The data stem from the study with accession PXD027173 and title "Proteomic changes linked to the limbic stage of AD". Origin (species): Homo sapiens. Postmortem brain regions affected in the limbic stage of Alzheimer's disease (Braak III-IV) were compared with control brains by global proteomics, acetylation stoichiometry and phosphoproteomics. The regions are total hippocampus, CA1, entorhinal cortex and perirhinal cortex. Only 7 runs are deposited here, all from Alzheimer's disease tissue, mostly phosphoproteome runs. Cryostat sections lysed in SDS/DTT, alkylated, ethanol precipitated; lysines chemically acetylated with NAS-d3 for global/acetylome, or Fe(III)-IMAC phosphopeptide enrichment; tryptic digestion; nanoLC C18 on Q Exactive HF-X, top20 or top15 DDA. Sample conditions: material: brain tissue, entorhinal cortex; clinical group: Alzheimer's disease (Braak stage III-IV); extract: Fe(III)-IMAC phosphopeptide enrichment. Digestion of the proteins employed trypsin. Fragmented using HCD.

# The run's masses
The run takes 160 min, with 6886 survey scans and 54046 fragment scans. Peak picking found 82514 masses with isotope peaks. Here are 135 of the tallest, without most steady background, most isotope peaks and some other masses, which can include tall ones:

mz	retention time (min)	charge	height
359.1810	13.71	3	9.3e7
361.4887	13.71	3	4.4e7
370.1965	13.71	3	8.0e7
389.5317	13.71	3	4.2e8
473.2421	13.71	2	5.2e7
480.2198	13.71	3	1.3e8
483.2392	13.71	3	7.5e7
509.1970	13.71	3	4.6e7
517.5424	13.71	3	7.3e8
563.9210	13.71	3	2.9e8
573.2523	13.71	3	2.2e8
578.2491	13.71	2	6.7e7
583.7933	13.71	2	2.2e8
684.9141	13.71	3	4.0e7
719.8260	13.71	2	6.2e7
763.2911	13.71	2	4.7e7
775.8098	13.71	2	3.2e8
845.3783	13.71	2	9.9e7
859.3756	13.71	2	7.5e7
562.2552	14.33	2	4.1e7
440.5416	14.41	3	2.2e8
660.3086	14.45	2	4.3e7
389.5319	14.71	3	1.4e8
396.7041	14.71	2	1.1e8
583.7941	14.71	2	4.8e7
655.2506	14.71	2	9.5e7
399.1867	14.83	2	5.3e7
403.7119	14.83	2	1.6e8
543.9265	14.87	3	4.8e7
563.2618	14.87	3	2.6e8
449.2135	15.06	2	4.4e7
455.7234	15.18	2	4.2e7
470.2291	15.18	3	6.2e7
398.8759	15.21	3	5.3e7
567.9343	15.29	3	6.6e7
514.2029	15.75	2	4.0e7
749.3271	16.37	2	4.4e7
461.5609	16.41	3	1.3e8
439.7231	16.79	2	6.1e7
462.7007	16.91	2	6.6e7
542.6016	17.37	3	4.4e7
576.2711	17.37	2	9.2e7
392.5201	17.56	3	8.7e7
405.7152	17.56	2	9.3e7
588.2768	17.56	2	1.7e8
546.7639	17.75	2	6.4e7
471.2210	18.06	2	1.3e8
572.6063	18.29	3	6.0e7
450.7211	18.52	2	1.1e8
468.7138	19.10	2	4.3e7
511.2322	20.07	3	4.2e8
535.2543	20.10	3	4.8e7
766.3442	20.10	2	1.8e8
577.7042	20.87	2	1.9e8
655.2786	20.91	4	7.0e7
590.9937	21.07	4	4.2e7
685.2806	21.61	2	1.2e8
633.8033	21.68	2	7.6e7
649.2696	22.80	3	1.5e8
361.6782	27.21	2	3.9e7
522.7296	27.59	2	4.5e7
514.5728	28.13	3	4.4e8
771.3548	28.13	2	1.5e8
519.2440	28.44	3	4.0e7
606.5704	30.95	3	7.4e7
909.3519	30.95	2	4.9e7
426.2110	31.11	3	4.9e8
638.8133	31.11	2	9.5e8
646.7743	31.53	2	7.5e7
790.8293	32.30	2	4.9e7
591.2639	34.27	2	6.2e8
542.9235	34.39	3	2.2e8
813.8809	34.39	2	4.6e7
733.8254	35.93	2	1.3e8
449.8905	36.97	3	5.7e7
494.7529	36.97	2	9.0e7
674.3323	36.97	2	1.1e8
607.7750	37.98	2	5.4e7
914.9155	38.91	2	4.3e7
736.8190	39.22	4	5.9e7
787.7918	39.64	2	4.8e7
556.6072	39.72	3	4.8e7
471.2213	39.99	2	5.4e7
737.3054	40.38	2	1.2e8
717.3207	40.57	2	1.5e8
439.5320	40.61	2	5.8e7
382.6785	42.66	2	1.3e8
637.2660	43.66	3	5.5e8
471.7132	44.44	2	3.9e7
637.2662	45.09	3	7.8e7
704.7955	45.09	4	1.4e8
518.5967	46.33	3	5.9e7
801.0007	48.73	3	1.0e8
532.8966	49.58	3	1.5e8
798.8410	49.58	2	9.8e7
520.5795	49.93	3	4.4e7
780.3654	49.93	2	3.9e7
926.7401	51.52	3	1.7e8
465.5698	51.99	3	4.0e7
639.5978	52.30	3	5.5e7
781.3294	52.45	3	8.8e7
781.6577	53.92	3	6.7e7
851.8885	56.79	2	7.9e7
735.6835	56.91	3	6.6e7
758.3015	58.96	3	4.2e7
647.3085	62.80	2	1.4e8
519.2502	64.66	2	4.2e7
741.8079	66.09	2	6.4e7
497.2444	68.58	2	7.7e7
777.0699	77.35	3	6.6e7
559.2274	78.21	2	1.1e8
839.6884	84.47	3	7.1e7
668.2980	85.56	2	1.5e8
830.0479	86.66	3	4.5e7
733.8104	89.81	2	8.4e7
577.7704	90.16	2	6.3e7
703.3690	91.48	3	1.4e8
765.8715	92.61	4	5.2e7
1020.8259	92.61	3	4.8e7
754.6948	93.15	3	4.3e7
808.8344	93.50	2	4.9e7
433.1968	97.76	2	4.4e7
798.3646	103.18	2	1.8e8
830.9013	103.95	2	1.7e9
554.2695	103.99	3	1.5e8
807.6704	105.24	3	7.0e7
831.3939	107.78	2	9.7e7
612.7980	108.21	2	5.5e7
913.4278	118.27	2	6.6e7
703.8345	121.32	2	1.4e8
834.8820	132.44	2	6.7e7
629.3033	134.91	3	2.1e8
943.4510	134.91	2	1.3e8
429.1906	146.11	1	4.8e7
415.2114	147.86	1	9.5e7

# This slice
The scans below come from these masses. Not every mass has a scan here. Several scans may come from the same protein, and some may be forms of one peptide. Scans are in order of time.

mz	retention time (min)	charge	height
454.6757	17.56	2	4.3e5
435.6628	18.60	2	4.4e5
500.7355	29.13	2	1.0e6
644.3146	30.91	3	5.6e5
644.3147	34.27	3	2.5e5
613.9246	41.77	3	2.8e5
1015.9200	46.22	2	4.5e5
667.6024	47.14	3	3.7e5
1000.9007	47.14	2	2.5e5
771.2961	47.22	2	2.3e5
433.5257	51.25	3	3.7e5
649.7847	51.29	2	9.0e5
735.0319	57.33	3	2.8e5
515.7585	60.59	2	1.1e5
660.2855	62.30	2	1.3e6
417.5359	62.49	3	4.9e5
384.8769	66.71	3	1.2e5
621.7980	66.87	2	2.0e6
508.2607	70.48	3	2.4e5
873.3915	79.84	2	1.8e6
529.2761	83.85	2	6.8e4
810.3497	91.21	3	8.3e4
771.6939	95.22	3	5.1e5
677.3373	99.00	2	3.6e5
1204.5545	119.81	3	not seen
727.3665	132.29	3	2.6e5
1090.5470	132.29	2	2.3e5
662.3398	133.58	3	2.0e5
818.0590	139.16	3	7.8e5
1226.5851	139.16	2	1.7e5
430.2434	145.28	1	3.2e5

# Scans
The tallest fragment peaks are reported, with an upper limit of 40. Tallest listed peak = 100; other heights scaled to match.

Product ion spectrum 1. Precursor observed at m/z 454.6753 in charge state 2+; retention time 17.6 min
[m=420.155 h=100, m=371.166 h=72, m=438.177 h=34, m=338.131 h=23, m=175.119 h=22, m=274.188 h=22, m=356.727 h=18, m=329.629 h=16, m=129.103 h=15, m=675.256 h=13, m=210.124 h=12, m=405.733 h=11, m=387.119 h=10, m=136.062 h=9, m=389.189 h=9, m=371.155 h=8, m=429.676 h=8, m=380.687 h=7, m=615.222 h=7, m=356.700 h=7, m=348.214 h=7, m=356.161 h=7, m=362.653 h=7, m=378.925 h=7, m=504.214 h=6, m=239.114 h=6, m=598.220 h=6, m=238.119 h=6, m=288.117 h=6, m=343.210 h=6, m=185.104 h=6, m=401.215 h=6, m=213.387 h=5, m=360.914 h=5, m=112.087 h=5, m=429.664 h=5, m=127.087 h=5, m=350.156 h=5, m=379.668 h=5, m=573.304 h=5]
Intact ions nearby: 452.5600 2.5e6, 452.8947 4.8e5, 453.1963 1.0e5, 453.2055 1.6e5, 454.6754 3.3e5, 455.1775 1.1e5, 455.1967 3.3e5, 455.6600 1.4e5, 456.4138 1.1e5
Peak identities: -
Leading candidate: none found

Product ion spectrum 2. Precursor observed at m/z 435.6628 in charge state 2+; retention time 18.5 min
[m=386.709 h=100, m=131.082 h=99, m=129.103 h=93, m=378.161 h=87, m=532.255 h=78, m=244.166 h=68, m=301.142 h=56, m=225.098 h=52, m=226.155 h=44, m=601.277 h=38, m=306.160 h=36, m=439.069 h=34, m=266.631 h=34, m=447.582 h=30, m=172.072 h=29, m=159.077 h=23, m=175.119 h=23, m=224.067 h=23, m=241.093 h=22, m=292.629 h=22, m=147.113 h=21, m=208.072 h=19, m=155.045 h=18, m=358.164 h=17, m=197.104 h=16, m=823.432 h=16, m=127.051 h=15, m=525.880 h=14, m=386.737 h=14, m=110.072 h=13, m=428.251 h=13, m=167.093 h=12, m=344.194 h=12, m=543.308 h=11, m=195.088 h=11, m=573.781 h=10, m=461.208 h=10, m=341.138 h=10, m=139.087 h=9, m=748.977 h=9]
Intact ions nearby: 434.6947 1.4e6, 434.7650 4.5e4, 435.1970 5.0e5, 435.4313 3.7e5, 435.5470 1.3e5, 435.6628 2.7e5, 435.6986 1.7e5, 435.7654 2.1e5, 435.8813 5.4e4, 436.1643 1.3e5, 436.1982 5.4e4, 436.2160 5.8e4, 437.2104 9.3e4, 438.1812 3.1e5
Peak identities: b_2-NH3 155.045 | b_2 172.072 | y_1 175.119 | b_3-H3PO4 241.093 | y_4++ 266.631 | y_5-H3PO4++ 301.142 | y_2 306.160 | y_6-H3PO4++ 358.164 | y_4 532.255 | y_5-H3PO4 601.277
Leading candidate: GNS[Phospho]PEMR 99%

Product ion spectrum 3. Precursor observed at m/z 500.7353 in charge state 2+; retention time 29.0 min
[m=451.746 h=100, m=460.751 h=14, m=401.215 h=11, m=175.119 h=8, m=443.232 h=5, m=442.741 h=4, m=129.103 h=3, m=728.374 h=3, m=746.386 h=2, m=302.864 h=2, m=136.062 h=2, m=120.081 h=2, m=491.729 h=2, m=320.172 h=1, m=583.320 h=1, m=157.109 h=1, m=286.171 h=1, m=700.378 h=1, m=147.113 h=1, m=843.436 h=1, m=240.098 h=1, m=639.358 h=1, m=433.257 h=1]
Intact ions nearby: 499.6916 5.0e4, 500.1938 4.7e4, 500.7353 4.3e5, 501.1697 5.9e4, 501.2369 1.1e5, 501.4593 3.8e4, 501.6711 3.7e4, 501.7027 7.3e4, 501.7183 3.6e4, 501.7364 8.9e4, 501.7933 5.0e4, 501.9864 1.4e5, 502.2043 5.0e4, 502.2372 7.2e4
Peak identities: y_1-H2O 157.109 | y_1 175.119 | b_2 320.172 | y_3 401.215 | b_3 433.257 | precursor-H3PO4++ 451.746 | precursor-H2O++ 491.729 | y_5-H3PO4 583.320 | b_6-H3PO4 728.374 | y_6-H3PO4 746.386
Leading candidate: RYLS[Phospho]PER 99%

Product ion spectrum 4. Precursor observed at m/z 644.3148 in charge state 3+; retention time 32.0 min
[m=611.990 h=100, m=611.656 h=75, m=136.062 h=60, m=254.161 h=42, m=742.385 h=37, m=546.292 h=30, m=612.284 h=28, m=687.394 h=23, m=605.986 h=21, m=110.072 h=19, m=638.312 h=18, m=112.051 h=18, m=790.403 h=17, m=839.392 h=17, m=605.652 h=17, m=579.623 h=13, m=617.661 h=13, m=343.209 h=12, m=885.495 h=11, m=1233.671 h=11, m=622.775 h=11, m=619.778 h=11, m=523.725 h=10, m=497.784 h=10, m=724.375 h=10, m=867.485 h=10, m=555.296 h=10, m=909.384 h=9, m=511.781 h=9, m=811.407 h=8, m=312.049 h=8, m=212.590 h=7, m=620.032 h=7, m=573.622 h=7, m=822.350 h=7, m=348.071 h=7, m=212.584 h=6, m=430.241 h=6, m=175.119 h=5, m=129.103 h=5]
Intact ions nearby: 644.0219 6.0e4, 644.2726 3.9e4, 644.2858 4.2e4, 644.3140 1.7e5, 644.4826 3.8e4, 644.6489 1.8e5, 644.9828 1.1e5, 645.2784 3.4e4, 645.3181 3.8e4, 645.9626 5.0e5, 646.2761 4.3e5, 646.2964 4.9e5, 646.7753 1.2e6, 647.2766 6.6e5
Peak identities: imm. H 110.072 | y_1 175.119 | b_2 254.161 | y_3 343.209 | y_4 430.241 | b_10++ 511.781 | y_9++ 523.725 | b_11-H3PO4++ 546.292 | precursor-H3PO4+++ 611.656 | precursor-H3PO4+++ isotope 611.990 | y_11++ 622.775 | precursor-H2O+++ 638.312 | b_7 687.394 | y_7-H2O 724.375 | y_7 742.385 | y_16-H3PO4++ 790.403 | y_8-H3PO4 811.407 | y_16++ 839.392 | b_9-H2O 867.485 | b_9 885.495 | y_8 909.384
Leading candidate: PRPPPAAPTHS[Phospho]PSQSPAR 90%

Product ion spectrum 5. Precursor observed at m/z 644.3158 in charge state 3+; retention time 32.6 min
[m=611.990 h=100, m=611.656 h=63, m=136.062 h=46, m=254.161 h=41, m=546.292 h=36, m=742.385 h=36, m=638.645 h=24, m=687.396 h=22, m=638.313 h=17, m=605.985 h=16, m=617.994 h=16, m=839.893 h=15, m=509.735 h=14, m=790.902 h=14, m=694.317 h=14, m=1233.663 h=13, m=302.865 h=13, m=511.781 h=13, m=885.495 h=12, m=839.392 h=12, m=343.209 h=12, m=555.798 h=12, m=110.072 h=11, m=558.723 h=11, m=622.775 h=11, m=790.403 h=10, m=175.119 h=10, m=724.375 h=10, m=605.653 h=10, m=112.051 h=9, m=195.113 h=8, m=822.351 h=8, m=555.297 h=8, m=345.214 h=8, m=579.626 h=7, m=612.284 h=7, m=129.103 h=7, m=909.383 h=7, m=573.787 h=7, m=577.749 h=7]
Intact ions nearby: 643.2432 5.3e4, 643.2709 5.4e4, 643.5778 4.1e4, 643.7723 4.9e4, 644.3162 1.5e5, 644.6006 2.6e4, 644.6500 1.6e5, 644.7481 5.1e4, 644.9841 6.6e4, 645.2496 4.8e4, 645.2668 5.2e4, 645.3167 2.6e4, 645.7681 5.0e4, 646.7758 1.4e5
The same precursor as scan 4. Recurring here: scan 4's b_9, b_10++, y_1, y_3, y_7, y_8, y_11++ and y_16++.
Peak identities: imm. H 110.072 | y_1 175.119 | int(PP) 195.113 | b_2 254.161 | y_3 343.209 | b_10++ 511.781 | b_11-H3PO4++ 546.292 | y_11-H3PO4++ 573.787 | precursor-H3PO4+++ 611.656 | precursor-H3PO4+++ isotope 611.990 | y_11++ 622.775 | precursor-H2O+++ 638.313 | precursor-NH3+++ 638.645 | b_7 687.396 | y_7-H2O 724.375 | y_7 742.385 | y_16-H3PO4++ 790.403 | y_16-H3PO4++ isotope 790.902 | y_16++ 839.392 | y_16++ isotope 839.893 | b_9 885.495 | y_8 909.383
Leading candidate: PRPPPAAPTHS[Phospho]PSQSPAR 85%

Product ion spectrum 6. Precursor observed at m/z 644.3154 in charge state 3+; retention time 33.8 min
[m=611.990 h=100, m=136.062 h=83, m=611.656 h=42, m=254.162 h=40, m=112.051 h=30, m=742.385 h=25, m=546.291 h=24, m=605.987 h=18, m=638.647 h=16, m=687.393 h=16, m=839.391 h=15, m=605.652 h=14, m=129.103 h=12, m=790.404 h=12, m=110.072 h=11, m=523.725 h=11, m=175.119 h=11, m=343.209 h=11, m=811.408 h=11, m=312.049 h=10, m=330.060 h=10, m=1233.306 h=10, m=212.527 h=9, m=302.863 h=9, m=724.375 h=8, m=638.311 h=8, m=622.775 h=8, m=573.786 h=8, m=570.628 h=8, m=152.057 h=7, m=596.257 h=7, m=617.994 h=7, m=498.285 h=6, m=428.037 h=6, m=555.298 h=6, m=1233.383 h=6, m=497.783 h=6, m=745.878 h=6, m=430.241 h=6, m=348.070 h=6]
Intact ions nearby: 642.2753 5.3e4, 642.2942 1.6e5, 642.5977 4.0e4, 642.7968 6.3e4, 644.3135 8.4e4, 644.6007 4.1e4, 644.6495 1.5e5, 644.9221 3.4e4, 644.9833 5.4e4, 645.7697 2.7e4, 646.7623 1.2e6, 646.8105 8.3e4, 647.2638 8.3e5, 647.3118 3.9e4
The same precursor as scan 5. The peaks in common include that scan's b_2, b_7, y_1, y_3, y_7, y_11++ and y_16++.
Peak identities: imm. H 110.072 | y_1 175.119 | b_2 254.162 | y_3 343.209 | y_4 430.241 | y_9++ 523.725 | b_11-H3PO4++ 546.291 | y_11-H3PO4++ 573.786 | precursor-H3PO4+++ 611.656 | y_11++ 622.775 | precursor-H2O+++ 638.311 | precursor-H2O+++ isotope 638.647 | b_7 687.393 | y_7-H2O 724.375 | y_7 742.385 | b_15-H3PO4++ 745.878 | y_16-H3PO4++ 790.404 | y_8-H3PO4 811.408 | y_16++ 839.391
Leading candidate: PRPPPAAPTHS[Phospho]PSQSPAR 90%

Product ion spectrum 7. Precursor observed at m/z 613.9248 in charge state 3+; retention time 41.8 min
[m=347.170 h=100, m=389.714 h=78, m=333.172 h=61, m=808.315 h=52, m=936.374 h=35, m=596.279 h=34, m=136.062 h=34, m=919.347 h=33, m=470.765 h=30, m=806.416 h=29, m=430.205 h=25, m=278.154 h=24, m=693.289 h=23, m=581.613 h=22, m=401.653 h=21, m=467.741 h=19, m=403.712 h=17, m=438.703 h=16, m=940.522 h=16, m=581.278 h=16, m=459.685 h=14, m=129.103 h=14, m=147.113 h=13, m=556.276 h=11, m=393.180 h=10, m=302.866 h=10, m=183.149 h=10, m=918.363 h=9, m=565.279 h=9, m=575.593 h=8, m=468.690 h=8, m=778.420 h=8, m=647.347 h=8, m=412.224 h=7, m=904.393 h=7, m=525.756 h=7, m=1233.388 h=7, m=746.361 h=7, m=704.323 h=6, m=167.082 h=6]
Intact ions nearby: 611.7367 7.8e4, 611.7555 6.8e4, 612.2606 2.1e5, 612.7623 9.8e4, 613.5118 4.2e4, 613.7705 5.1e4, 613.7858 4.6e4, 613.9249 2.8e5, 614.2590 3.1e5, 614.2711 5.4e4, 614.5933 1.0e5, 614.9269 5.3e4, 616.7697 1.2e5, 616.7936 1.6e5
Peak identities: y_1-H2O 129.103 | y_1 147.113 | y_2 278.154 | b_7-H3PO4++ 347.170 | y_3 393.180 | b_8-H3PO4++ 403.712 | b_4 430.205 | y_8-H2O++ 459.685 | b_9-H3PO4++ 467.741 | y_8++ 468.690 | b_6-H3PO4 596.279 | y_6 693.289 | b_8-H3PO4 806.416 | y_7 808.315 | b_8 904.393 | y_8-H2O 918.363 | y_8-NH3 919.347 | y_8 936.374
Leading candidate: ASRDPS[Phospho]PIQDGNEDMK 99%

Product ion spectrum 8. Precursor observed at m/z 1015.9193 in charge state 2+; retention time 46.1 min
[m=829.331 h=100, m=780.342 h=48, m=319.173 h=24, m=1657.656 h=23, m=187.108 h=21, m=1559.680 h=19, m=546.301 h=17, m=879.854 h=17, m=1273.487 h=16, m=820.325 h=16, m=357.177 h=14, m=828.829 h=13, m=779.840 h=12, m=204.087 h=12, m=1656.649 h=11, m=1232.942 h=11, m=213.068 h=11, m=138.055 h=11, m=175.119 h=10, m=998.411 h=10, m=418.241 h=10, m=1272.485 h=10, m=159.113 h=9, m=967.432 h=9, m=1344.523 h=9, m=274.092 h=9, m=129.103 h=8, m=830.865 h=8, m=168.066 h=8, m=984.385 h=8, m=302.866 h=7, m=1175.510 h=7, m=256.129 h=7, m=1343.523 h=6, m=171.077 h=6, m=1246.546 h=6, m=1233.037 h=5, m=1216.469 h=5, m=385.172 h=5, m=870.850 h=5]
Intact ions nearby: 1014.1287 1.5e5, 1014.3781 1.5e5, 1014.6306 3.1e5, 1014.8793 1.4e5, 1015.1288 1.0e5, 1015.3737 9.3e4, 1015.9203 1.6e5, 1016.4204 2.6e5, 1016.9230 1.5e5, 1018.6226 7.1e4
Peak identities: a_2 159.113 | y_1 175.119 | b_2 187.108 | b_3-H2O 256.129 | y_3 319.173 | b_4-H2O 357.177 | int(PSEA) 385.172 | y_4 418.241 | y_6 546.301 | y_17-H3PO4++ 779.840 | y_17++ 828.829 | y_13 1272.485 | y_14 1343.523 | y_14 isotope 1344.523 | y_17 1656.649
Leading candidate: SVSTPSEAGSQDS[Phospho]GDGAVGSR 65%; or SVSTPSEAGS[Phospho]QDSGDGAVGSR 25%
These differ only in where the modification sits.

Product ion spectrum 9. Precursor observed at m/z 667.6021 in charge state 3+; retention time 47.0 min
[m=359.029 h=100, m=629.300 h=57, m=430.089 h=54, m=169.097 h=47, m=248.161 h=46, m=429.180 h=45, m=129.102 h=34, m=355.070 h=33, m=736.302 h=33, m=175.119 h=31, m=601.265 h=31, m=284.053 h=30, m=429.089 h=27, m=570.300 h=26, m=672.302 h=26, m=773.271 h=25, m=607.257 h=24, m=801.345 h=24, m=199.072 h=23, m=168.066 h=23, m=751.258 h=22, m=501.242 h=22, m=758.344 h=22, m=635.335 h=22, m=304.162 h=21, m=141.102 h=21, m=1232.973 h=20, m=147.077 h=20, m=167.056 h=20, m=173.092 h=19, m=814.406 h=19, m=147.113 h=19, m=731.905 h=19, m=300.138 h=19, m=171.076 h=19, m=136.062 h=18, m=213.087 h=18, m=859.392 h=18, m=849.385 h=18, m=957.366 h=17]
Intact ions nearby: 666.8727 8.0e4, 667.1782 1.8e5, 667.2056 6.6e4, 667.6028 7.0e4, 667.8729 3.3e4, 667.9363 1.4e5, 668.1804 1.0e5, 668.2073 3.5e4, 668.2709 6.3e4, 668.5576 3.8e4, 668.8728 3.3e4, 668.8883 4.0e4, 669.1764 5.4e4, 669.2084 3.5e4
Peak identities: a_2 141.102 | b_2 169.097 | y_1 175.119 | b_3 300.138 | y_2 304.162 | b_4 429.180 | y_4-H3PO4 501.242 | b_6 601.265 | y_5-H3PO4 629.300 | b_7 672.302 | y_6-H3PO4 758.344 | b_8 801.345 | y_7-H3PO4 859.392 | y_7 957.366
Leading candidate: PAMETAAEENTEQS[Phospho]QER 99%

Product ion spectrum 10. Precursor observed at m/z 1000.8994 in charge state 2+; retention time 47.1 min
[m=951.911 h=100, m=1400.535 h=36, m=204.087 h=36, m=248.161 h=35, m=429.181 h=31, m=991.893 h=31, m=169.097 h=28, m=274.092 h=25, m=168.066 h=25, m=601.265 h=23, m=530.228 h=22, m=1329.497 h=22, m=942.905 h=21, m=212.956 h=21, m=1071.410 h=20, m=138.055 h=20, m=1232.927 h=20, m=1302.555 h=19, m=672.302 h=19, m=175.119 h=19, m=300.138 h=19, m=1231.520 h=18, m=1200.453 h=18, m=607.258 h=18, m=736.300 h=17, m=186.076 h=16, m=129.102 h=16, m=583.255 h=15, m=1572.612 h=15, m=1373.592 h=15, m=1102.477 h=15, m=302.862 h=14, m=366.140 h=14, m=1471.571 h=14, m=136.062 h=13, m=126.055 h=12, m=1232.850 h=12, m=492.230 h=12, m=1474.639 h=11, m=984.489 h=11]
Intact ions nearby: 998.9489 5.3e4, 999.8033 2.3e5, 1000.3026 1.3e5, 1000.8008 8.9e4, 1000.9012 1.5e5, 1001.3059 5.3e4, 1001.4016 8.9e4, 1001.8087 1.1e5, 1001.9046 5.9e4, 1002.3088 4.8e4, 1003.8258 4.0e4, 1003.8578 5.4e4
The same neutral mass as scan 9, in a different charge state and at about the same time. Recurring here: that scan's b_2, b_3, b_4, b_6, b_7 and y_1.
Peak identities: b_2 169.097 | y_1 175.119 | b_3 300.138 | b_4 429.181 | b_5 530.228 | b_6-H2O 583.255 | b_6 601.265 | b_7 672.302 | precursor-H3PO4++ 951.911 | precursor-H2O++ 991.893 | y_8 1071.410 | y_9-H3PO4 1102.477 | y_9 1200.453 | y_10-H3PO4 1231.520 | y_11-H3PO4 1302.555 | y_10 1329.497 | y_12-H3PO4 1373.592 | y_11 1400.535 | y_12 1471.571 | y_13-H3PO4 1474.639 | y_13 1572.612
Leading candidate: PAMETAAEENTEQS[Phospho]QER 85%; or PAMETAAEENT[Phospho]EQSQER 15%
These differ only in where the modification sits.

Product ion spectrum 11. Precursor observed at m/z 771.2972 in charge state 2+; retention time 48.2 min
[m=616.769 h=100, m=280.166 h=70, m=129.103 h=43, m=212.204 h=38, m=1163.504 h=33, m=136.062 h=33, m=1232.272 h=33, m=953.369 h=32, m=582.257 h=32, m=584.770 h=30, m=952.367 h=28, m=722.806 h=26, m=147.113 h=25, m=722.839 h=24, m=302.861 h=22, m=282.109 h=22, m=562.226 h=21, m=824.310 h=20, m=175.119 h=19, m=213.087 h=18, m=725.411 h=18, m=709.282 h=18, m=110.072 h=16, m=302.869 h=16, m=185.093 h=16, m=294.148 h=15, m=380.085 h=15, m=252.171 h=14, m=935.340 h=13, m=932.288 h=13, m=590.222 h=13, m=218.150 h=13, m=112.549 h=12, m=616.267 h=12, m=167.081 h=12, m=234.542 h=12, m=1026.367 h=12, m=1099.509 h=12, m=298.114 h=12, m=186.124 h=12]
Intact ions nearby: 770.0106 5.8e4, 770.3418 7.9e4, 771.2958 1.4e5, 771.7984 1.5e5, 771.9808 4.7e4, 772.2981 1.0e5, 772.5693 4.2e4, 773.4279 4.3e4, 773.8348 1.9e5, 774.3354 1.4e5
Peak identities: y_1-H2O 129.103 | y_1 147.113 | a_2 185.093 | b_2 213.087 | b_3-H3PO4 282.109 | y_2 294.148 | b_3 380.085 | a_5 562.226 | b_5 590.222 | y_11-H3PO4++ 616.267 | y_6 709.282 | y_7 824.310 | y_8-NH3 935.340 | y_8 952.367 | y_8 isotope 953.369
Leading candidate: DPS[Phospho]PIQDGNEDM[Oxidation]K 99%

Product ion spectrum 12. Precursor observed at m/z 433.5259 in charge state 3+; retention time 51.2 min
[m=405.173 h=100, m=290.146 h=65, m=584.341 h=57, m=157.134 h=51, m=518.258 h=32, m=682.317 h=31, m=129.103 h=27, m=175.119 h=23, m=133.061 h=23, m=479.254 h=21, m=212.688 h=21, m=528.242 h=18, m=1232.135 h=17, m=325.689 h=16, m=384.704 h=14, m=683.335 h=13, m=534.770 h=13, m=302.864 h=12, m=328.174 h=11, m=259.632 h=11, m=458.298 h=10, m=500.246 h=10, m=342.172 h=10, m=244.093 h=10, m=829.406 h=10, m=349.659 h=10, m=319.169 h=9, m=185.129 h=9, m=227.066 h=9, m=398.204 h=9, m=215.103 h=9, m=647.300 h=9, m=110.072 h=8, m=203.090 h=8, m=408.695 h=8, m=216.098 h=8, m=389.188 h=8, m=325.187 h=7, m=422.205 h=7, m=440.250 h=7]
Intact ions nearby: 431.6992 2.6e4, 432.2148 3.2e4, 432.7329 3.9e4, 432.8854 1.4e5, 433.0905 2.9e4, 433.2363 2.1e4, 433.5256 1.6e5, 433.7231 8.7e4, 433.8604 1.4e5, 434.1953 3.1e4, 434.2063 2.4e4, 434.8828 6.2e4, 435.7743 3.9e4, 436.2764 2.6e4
Peak identities: y_1 175.119 | y_3++ 203.090 | a_2 216.098 | b_2-NH3 227.066 | b_2 244.093 | y_4++ 259.632 | y_2 290.146 | b_6-H3PO4++ 342.172 | y_3 405.173 | y_8-H3PO4++ 479.254 | y_4-H2O 500.246 | y_4 518.258 | y_8++ 528.242 | y_5 647.300 | b_6-H3PO4 683.335 | y_7-H3PO4 829.406
Leading candidate: DQKLS[Phospho]ELDDR 99%

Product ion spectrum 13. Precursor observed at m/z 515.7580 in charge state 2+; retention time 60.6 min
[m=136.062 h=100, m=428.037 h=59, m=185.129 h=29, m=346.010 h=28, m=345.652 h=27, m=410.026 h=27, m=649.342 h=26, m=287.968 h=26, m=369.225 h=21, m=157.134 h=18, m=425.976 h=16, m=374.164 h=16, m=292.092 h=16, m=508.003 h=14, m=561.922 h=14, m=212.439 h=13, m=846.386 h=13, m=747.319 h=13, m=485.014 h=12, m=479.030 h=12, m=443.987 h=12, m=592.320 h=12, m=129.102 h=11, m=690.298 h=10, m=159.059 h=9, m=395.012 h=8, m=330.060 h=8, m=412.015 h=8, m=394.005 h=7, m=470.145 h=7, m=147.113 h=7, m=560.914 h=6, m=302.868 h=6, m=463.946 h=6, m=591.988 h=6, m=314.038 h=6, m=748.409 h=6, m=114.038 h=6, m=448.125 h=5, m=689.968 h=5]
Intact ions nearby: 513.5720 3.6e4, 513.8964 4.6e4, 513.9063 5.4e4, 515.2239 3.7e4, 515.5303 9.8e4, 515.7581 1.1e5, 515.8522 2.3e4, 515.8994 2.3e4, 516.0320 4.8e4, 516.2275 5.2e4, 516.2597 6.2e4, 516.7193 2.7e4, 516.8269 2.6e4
Peak identities: a_2 157.134 | b_2 185.129 | y_6++ 345.652 | y_3 369.225 | y_7++ 374.164 | y_6-H3PO4 592.320 | y_7-H3PO4 649.342 | y_6 690.298 | y_7 747.319 | y_8-H3PO4 748.409 | y_8 846.386
Leading candidate: ALVGPGS[Phospho]PPR 90%

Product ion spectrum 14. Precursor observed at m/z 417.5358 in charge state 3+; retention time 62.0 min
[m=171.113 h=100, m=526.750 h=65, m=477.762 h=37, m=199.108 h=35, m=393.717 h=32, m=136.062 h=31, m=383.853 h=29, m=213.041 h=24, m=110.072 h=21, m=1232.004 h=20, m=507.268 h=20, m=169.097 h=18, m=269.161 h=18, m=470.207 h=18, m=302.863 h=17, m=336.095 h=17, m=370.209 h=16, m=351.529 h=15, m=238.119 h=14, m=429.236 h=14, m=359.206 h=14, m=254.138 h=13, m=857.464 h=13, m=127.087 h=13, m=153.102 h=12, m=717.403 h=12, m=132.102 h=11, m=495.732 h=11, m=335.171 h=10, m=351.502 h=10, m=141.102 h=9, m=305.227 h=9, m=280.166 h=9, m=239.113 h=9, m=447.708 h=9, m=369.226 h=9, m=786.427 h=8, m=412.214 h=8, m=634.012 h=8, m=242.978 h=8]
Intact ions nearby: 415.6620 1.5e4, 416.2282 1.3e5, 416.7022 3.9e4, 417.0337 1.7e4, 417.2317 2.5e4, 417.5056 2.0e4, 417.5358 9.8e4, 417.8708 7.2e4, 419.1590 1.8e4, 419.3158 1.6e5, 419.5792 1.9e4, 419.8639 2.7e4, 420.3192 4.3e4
Peak identities: imm. H 110.072 | y_1 132.102 | int(PA-CO) 141.102 | int(PA) 169.097 | a_2 171.113 | b_2 199.108 | int(HT) 239.113 | y_4++ 254.138 | y_2 269.161 | int(PAS[Phospho]) 336.095 | y_9+++ 351.502 | y_6++ 359.206 | y_3 370.209 | y_10+++ 383.853 | y_7-H3PO4++ 393.717 | y_8-H3PO4++ 429.236 | y_9-H3PO4++ 477.762 | y_4 507.268 | y_9++ 526.750 | y_6 717.403 | y_7-H3PO4 786.427 | y_8-H3PO4 857.464
Leading candidate: TPPAS[Phospho]PLHTHI 99%

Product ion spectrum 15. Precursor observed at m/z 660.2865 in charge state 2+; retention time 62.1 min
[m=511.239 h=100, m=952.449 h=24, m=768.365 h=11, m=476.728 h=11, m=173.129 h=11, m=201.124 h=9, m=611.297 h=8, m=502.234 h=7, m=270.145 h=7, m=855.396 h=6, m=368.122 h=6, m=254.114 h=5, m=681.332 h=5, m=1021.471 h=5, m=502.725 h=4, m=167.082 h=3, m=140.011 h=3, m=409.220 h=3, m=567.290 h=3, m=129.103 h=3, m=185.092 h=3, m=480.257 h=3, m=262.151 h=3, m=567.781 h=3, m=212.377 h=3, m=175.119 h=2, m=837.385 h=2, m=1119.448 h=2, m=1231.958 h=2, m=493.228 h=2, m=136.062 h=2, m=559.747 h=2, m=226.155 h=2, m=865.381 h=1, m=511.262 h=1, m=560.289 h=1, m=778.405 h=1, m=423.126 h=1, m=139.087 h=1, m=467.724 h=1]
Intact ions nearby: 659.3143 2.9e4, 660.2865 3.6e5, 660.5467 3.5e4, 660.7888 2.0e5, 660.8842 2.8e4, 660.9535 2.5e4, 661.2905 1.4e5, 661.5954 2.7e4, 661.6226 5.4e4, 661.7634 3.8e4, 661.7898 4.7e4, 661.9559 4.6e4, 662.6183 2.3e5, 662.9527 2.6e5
Peak identities: int(PS-H2O) 167.082 | a_2 173.129 | y_1 175.119 | int(PS) 185.092 | b_2 201.124 | y_2 262.151 | b_3-H3PO4 270.145 | b_3 368.122 | y_3 409.220 | y_9-H2O++ 467.724 | y_9++ 476.728 | y_4 480.257 | y_10-H3PO4++ 511.239 | y_5 567.290 | y_11-H3PO4++ 567.781 | precursor-H3PO4++ 611.297 | y_6 681.332 | y_7 768.365 | y_8-H2O 837.385 | y_8 855.396 | y_9 952.449 | y_10-H3PO4 1021.471 | y_10 1119.448
Leading candidate: SLS[Phospho]PSSNSAFSR 99%

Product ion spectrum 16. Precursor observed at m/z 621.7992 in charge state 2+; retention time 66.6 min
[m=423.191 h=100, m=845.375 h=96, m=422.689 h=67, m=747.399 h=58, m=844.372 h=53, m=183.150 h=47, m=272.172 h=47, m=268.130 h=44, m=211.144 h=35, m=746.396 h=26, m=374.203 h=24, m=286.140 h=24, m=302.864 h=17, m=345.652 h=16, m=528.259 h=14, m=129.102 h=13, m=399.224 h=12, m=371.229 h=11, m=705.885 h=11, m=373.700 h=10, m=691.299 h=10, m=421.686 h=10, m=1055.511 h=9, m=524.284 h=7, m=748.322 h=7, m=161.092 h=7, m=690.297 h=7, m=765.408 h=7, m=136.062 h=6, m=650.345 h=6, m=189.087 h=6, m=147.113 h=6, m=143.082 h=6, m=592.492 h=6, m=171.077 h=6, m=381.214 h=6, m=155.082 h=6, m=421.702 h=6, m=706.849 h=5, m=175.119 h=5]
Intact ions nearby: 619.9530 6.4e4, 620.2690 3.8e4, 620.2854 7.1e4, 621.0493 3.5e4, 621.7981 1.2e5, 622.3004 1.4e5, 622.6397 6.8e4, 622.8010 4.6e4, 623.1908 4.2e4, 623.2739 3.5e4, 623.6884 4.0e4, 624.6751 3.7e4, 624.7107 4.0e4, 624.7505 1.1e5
Peak identities: int(PG) 155.082 | a_2 161.092 | b_2-H2O 171.077 | y_1 175.119 | int(PL-CO) 183.150 | b_2 189.087 | int(PL) 211.144 | b_3-H2O 268.130 | y_2 272.172 | b_3 286.140 | y_6++ 345.652 | a_4 371.229 | y_8-H3PO4++ 373.700 | b_4-H2O 381.214 | b_4 399.224 | y_8++ 422.689 | b_7 650.345 | y_6 690.297 | y_8-H3PO4 746.396 | b_8 747.399 | y_8 844.372
Leading candidate: STPLPGPPGS[Phospho]PR 99%

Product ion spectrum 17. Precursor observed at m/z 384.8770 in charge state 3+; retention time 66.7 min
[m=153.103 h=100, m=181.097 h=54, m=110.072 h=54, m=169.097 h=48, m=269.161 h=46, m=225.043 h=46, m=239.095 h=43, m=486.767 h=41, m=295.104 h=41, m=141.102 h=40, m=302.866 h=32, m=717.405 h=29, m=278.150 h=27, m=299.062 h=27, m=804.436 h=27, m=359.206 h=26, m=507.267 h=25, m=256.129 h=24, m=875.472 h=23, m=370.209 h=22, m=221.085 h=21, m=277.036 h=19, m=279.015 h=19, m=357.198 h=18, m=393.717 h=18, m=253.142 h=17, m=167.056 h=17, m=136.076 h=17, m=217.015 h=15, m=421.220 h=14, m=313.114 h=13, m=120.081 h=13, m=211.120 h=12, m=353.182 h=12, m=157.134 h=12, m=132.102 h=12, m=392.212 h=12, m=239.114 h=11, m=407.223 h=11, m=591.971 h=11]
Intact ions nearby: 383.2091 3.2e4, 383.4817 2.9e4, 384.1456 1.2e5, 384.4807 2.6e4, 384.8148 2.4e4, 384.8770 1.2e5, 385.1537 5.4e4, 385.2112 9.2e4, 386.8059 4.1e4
Relative to scan 14, the neutral mass is about 97.98 Da lighter. Shared peaks include scan 14's y_1, y_2, y_3, y_4, y_6 and y_6++.
Peak identities: imm. H 110.072 | y_1 132.102 | int(PA-CO) 141.102 | a_2 153.103 | int(PA) 169.097 | b_2 181.097 | int(HT-CO) 211.120 | int(HT) 239.114 | int(PAS) 256.129 | y_2 269.161 | b_3 278.150 | int(PPAS) 353.182 | y_10+++ 357.198 | y_6++ 359.206 | y_3 370.209 | b_8++ 392.212 | y_7-H2O++ 393.717 | y_9++ 486.767 | y_4 507.267 | y_6 717.405 | y_7 804.436 | y_8 875.472
Leading candidate: T[Dehydrated]PPASPLHTHI 90%

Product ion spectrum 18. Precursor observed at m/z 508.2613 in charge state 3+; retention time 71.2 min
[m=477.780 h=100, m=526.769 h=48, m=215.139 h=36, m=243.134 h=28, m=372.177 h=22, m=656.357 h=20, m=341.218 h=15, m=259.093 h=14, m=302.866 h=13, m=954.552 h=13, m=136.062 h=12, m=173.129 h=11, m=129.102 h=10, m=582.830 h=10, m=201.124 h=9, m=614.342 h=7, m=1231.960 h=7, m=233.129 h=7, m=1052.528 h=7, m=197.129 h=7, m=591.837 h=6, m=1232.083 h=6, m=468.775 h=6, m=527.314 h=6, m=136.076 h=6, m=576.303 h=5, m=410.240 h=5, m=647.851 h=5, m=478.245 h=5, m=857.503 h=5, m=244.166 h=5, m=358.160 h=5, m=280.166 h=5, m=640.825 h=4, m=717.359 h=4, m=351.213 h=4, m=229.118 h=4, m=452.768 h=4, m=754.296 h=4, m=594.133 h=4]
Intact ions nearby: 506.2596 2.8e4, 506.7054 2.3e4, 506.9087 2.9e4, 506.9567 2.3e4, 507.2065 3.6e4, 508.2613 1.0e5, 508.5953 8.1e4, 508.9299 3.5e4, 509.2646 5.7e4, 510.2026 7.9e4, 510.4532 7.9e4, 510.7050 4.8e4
Peak identities: y_1-H2O 129.102 | int(VP) 197.129 | int(EV-CO) 201.124 | a_2 215.139 | int(EV) 229.118 | b_2 243.134 | y_2 244.166 | int(EE) 259.093 | y_3 341.218 | int(PPR) 351.213 | int(EEV) 358.160 | b_3 372.177 | y_4-H3PO4 410.240 | y_9-H3PO4++ 477.780 | y_8++ 478.245 | y_9++ 526.769 | y_10-H3PO4++ 527.314 | y_10++ 576.303 | y_11-H3PO4++ 591.837 | y_11++ 640.825 | y_12-H3PO4++ 656.357 | y_8-H3PO4 857.503 | y_9-H3PO4 954.552 | y_9 1052.528
Leading candidate: IEEVPPRPPS[Phospho]PPK 99%

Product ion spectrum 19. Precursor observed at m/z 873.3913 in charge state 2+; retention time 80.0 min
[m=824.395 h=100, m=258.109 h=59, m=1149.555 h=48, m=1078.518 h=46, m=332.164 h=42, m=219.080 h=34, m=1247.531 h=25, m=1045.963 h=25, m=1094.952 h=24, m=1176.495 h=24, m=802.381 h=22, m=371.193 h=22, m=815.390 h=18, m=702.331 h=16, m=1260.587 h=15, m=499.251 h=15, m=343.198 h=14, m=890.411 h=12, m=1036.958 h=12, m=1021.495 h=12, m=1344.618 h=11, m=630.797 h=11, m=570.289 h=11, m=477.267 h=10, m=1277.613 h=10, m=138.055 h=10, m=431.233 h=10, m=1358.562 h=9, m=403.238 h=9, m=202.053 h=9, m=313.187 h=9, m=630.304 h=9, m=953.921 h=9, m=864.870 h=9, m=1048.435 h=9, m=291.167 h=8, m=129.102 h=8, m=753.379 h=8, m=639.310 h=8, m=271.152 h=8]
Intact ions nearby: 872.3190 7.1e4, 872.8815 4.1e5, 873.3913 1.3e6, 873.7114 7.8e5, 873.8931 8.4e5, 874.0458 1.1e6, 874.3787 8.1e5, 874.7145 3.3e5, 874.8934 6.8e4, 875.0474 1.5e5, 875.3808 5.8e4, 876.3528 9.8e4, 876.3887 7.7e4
Peak identities: y_1-H2O 129.102 | b_3 258.109 | int(ALQ) 313.187 | a_4 343.198 | b_4 371.193 | y_5 477.267 | b_5 499.251 | b_6 570.289 | y_13-H3PO4++ 639.310 | y_7 753.379 | precursor-NH3++ 864.870 | y_10-H3PO4 1021.495 | y_9 1048.435 | y_11-H3PO4 1078.518 | y_12-H3PO4 1149.555 | y_11 1176.495 | y_12 1247.531 | y_13-H3PO4 1277.613 | y_13-NH3 1358.562
Leading candidate: ADALQAGAS[Phospho]QFETSAAK 98%

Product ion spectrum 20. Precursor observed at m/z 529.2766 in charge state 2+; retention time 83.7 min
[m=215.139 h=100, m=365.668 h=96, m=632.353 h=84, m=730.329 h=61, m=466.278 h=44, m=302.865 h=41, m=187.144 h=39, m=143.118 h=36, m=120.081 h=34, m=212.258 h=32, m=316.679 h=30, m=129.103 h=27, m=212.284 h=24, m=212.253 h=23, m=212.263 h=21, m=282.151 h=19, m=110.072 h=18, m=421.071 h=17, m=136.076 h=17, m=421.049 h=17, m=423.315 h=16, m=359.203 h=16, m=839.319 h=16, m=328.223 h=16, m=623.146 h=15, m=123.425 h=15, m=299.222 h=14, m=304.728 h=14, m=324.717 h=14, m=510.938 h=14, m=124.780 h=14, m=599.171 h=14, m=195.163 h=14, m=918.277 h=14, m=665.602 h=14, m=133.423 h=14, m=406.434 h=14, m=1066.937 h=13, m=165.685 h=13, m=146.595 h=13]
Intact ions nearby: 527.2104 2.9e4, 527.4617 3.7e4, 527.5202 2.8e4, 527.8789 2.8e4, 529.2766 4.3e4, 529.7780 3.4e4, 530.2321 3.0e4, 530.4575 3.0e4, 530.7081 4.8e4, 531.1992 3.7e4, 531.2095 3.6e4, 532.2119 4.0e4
Peak identities: imm. Y 136.076 | a_2 187.144 | b_2 215.139 | b_3 328.223 | y_5++ 365.668 | y_5 730.329
Leading candidate: LTLAQLY[Phospho]R 35%; or TLIPS[Phospho]PPPR 10%
More than one sequence is compatible with the scan.

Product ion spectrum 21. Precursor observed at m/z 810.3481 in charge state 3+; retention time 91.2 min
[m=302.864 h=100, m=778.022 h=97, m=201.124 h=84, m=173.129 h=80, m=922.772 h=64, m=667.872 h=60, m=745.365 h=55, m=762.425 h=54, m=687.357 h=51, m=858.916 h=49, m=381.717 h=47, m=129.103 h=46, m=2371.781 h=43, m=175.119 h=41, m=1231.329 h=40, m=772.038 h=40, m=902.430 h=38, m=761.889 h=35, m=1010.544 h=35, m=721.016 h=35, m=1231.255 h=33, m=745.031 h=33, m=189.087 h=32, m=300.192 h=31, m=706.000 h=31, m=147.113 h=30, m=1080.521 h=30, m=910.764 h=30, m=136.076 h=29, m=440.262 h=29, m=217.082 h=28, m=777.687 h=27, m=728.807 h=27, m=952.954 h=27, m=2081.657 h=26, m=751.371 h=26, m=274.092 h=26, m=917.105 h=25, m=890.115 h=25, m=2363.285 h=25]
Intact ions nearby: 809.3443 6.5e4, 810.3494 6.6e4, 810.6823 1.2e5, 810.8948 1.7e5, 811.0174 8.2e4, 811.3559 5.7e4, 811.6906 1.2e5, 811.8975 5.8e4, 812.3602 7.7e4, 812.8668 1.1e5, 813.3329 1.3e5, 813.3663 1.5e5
Peak identities: -
Leading candidate: none found

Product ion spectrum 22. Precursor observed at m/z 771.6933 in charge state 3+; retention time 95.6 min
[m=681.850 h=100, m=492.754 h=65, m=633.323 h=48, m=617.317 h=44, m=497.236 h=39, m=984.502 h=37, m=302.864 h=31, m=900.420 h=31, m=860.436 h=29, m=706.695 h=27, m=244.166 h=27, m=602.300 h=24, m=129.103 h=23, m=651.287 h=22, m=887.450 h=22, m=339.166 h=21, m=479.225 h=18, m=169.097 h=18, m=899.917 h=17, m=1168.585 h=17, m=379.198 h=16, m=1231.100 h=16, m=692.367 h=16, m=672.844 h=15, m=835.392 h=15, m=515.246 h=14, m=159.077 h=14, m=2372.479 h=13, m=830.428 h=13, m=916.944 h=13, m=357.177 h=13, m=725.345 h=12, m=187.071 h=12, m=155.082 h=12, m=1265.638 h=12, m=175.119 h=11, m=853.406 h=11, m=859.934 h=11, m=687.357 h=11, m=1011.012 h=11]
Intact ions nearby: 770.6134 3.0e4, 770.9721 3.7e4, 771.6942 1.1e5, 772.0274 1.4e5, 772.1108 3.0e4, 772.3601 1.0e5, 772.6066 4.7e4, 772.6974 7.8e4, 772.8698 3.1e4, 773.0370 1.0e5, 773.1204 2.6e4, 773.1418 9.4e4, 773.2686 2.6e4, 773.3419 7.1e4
Peak identities: int(PG) 155.082 | b_2 159.077 | y_1 175.119 | b_4-H2O 339.166 | b_4 357.177 | int(PPPS) 379.198 | y_11++ 492.754 | b_6-H2O 497.236 | b_6 515.246 | y_6 617.317 | y_14++ 633.323 | y_15-H2O++ 672.844 | y_15++ 681.850 | y_9 830.428 | b_10-H3PO4 853.406 | y_10 887.450 | y_19++ 899.917 | y_19++ isotope 900.420 | y_11 984.502 | y_13 1168.585 | y_14 1265.638
Leading candidate: ASPTGTPGTT[Phospho]PPPSPGGGVGGAAWR 45%; or ASPTGTPGT[Phospho]TPPPSPGGGVGGAAWR 30%; or ASPTGT[Phospho]PGTTPPPSPGGGVGGAAWR 10%
These differ only in where the modification sits.

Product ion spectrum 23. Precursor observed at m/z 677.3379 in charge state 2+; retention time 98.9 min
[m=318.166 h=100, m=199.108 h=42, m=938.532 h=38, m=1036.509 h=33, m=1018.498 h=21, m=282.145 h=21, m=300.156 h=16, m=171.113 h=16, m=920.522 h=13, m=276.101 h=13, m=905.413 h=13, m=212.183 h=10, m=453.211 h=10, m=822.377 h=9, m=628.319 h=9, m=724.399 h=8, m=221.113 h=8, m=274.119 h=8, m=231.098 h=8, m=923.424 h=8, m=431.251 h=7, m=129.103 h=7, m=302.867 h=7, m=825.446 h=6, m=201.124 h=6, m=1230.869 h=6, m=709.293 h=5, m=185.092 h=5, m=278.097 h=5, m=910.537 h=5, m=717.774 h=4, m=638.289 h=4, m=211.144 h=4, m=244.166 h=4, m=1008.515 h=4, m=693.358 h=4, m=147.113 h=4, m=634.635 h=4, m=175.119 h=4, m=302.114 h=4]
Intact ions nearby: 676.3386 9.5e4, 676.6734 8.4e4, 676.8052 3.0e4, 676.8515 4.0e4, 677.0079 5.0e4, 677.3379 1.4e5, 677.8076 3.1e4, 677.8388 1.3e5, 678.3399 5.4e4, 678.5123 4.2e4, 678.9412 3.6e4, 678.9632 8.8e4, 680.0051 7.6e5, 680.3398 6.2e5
Peak identities: int(PT-CO) 171.113 | int(PT) 199.108 | int(LP) 211.144 | y_2 221.113 | y_3-H2O 300.156 | y_3 318.166 | y_4 431.251 | b_8-H2O++ 453.211 | b_6 709.293 | b_7-H3PO4 724.399 | b_7 822.377 | b_8-H3PO4 825.446 | b_8-H2O 905.413 | b_8 923.424 | b_9-H3PO4 938.532 | a_9 1008.515 | b_9-H2O 1018.498 | b_9 1036.509
Leading candidate: KLS[Phospho]GDQITLPTT 90%

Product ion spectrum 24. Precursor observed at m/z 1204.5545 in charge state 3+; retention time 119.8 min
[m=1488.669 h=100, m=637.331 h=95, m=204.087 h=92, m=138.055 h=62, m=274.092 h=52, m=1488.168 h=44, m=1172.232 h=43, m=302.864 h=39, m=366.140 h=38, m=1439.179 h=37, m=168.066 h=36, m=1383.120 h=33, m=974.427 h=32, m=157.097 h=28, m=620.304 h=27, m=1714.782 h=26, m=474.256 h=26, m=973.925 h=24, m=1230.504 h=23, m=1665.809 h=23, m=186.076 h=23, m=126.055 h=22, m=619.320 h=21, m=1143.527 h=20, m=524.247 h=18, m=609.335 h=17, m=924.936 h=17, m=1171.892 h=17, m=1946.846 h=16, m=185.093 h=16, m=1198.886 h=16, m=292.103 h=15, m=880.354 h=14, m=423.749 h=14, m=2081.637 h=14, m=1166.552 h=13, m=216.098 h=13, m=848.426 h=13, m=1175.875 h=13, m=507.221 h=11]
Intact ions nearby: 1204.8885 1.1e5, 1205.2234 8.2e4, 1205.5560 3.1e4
Peak identities: a_2 157.097 | b_2 185.093 | y_4 474.256 | b_5-NH3 507.221 | b_5 524.247 | a_6 609.335 | b_6-H2O 619.320 | b_6-NH3 620.304 | b_6 637.331 | b_8 848.426 | y_7-NH3 880.354 | y_17-H3PO4++ 924.936 | y_17++ 973.925 | y_17++ isotope 974.427 | precursor-H3PO4+++ 1171.892 | precursor-H3PO4+++ isotope 1172.232 | precursor-NH3+++ 1198.886 | y_26-H3PO4++ 1439.179 | y_26++ 1488.168 | y_26++ isotope 1488.669 | b_15 1665.809 | y_17 1946.846
Leading candidate: SPPQNIPNPYLEDTVPINVC[Carbamidomethyl]GGHSQQQS[Phospho]PTEK 60%

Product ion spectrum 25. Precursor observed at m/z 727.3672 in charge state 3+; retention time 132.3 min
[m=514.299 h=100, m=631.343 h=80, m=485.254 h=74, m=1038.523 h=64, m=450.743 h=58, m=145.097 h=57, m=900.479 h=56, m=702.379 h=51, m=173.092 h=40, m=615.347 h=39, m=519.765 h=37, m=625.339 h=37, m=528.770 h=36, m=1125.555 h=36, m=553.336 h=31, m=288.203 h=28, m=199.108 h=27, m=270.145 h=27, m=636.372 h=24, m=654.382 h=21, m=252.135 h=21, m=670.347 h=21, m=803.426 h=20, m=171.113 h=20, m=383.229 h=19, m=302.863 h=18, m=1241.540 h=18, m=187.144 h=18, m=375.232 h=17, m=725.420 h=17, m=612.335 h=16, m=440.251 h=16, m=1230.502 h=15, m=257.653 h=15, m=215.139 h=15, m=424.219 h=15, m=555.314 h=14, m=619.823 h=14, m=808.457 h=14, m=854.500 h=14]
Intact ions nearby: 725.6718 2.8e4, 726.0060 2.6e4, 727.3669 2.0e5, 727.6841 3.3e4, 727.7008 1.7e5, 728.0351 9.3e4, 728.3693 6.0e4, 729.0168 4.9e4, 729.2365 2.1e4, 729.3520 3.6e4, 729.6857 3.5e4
Peak identities: a_2 145.097 | int(LG) 171.113 | b_2 173.092 | int(IT-CO) 187.144 | int(PT) 199.108 | int(IT) 215.139 | b_3-H2O 252.135 | y_4++ 257.653 | b_3 270.145 | y_2 288.203 | int(PTAL) 383.229 | b_5-H2O 424.219 | int(PTALG) 440.251 | y_8++ 450.743 | y_9-H3PO4++ 485.254 | y_4 514.299 | y_10-H3PO4++ 528.770 | int(PTALGI) 553.336 | b_6 555.314 | b_7 612.335 | y_5 615.347 | y_6 702.379 | b_8 725.420 | y_7 803.426 | b_9-H2O 808.457 | y_8 900.479 | y_11 1241.540
Leading candidate: TAPTALGITLSSS[Phospho]PTSTPELR 95%

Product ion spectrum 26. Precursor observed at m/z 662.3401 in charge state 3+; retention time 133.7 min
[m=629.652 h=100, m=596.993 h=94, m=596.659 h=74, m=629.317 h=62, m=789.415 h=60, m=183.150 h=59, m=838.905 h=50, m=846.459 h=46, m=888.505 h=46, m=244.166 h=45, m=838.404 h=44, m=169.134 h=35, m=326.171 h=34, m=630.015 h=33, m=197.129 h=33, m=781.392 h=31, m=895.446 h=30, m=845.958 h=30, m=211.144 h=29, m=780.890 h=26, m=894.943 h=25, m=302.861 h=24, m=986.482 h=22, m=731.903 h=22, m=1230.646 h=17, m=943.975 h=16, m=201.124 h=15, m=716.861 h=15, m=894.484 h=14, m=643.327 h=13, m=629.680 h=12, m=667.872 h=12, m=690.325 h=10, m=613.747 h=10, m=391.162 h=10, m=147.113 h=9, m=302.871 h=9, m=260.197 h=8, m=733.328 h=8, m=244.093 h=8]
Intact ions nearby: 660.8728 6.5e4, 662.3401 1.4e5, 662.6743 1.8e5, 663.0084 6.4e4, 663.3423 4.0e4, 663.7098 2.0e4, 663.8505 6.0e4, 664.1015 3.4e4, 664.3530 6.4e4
Peak identities: y_1 147.113 | a_2 169.134 | b_2 197.129 | int(DGA) 244.093 | y_2 244.166 | int(PLD) 326.171 | int(DGAF) 391.162 | y_17+++ 629.317 | y_17+++ isotope 629.652 | precursor-H3PO4+++ 629.680 | y_11++ 643.327 | y_12-H3PO4++ 667.872 | y_12++ 716.861 | y_14-H3PO4++ 731.903 | y_7 733.328 | y_14++ 780.890 | y_14++ isotope 781.392 | y_15-H3PO4++ 789.415 | y_15++ 838.404 | y_15++ isotope 838.905 | y_16-H3PO4++ 845.958 | y_16-H3PO4++ isotope 846.459 | y_9-H3PO4 888.505 | y_17-H3PO4++ 894.484 | y_16++ 894.943 | y_16++ isotope 895.446 | y_9 986.482
Leading candidate: VPLDGAFWIPRPPAGS[Phospho]PK 99%

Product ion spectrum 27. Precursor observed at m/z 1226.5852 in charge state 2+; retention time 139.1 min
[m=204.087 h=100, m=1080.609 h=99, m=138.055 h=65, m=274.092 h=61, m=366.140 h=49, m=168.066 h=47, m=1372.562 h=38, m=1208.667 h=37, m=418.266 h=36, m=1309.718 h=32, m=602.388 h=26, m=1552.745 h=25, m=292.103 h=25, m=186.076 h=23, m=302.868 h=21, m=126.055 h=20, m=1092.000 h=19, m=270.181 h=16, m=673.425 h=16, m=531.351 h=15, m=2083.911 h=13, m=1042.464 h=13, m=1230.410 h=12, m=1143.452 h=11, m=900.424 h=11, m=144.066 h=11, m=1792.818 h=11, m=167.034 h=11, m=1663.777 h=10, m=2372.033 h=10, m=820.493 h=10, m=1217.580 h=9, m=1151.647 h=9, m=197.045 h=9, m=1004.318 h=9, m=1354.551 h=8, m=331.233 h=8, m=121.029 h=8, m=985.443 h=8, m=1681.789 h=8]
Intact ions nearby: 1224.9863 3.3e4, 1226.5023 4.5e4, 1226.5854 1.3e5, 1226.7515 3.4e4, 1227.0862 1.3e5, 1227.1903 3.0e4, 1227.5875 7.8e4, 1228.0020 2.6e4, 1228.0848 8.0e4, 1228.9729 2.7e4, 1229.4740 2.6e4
Peak identities: b_3 270.181 | y_3 331.233 | y_4 418.266 | y_5 531.351 | y_6 602.388 | y_7 673.425 | y_8 820.493 | b_9 900.424 | y_17++ 985.443 | y_19++ 1042.464 | y_10 1080.609 | y_20++ 1092.000 | b_10 1143.452 | y_11 1151.647 | y_12 1208.667 | precursor-H2O++ 1217.580 | y_13 1309.718 | b_13-H2O 1354.551 | b_13 1372.562 | y_14 1552.745 | y_15-H2O 1663.777 | y_15 1681.789 | y_16-NH3 1792.818 | y_19 2083.911
Leading candidate: IGVVGGC[Carbamidomethyl]QEY[Phospho]TGAPYFAAISALK 99%

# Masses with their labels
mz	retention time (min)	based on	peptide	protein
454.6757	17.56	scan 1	unassigned	-
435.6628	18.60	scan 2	GNS[Phospho]PEMR	JCAD
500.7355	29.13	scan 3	RYLS[Phospho]PER	EML2 (or a close relative)
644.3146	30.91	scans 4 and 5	PRPPPAAPTHS[Phospho]PSQSPAR	CPNE5
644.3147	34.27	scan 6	PRPPPAAPTHS[Phospho]PSQSPAR	CPNE5
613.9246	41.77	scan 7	ASRDPS[Phospho]PIQDGNEDMK	CAMK4
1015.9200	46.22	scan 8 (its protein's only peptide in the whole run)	SVSTPSEAGSQDS[Phospho]GDGAVGSR (site uncertain)	DYNC1I2 (or a close relative) (rests on one peptide)
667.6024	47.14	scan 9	PAMETAAEENTEQS[Phospho]QER	GPM6B
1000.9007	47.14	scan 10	PAMETAAEENTEQS[Phospho]QER (site uncertain)	GPM6B
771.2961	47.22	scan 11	DPS[Phospho]PIQDGNEDM[Oxidation]K	CAMK4
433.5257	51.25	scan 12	DQKLS[Phospho]ELDDR	VAMP2 (or a close relative)
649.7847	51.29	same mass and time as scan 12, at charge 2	DQKLS[Phospho]ELDDR	VAMP2 (or a close relative)
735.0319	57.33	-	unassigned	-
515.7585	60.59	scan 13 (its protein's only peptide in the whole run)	ALVGPGS[Phospho]PPR	KCNH2 (rests on one peptide)
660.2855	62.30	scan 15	SLS[Phospho]PSSNSAFSR	JCAD
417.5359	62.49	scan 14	TPPAS[Phospho]PLHTHI	CPNE5
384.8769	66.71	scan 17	T[Dehydrated]PPASPLHTHI	CPNE5
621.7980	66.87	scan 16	STPLPGPPGS[Phospho]PR	BRSK1
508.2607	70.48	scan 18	IEEVPPRPPS[Phospho]PPK	SLC15A2
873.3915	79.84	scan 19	ADALQAGAS[Phospho]QFETSAAK	VAMP2 (or a close relative)
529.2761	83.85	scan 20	LTLAQLY[Phospho]R (only a guess)	PLEKHG5, if the peptide is right
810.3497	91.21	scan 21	unassigned	-
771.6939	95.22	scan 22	ASPTGTPGTT[Phospho]PPPSPGGGVGGAAWR (site uncertain)	BRSK1
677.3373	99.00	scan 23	KLS[Phospho]GDQITLPTT	EBAG9
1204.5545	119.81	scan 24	SPPQNIPNPYLEDTVPINVC[Carbamidomethyl]GGHSQQQS[Phospho]PTEK (uncertain)	JCAD, if the peptide is right
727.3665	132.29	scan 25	TAPTALGITLSSS[Phospho]PTSTPELR	MPDZ
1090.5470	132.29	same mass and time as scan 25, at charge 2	TAPTALGITLSSS[Phospho]PTSTPELR	MPDZ
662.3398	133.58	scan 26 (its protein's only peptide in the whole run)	VPLDGAFWIPRPPAGS[Phospho]PK	IFITM10 (rests on one peptide)
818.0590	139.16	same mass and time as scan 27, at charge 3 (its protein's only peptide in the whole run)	IGVVGGC[Carbamidomethyl]QEY[Phospho]TGAPYFAAISALK	NAXD (rests on one peptide)
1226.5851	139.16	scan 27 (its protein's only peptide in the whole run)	IGVVGGC[Carbamidomethyl]QEY[Phospho]TGAPYFAAISALK	NAXD (rests on one peptide)
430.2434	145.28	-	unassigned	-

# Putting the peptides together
- Scans 2 and 15: 2 peptides of Junctional cadherin 5-associated protein (JCAD, Q9P266). These scans cover residues 755-766 and 883-889 of its 1359 residues. Scan 24 may belong here too.
- Scans 4, 5, 6, 14 and 17: 2 peptides of Copine-5 (CPNE5, Q9HCH3). These scans cover residues 565-593 of its 593 residues.
- Scans 7 and 11: 2 peptides of Calcium/calmodulin-dependent protein kinase type IV (CAMK4, Q16566). These scans cover residues 355-370 of its 473 residues.
- Scans 12 and 19: 2 peptides of Vesicle-associated membrane protein 2 (VAMP2, P63027). These scans cover residues 57-83 of its 116 residues. Each could also come from a close relative.
- Scans 16 and 22: 2 peptides of Serine/threonine-protein kinase BRSK1 (BRSK1, Q8TDC3). These scans cover residues 499-510 and 526-550 of its 778 residues.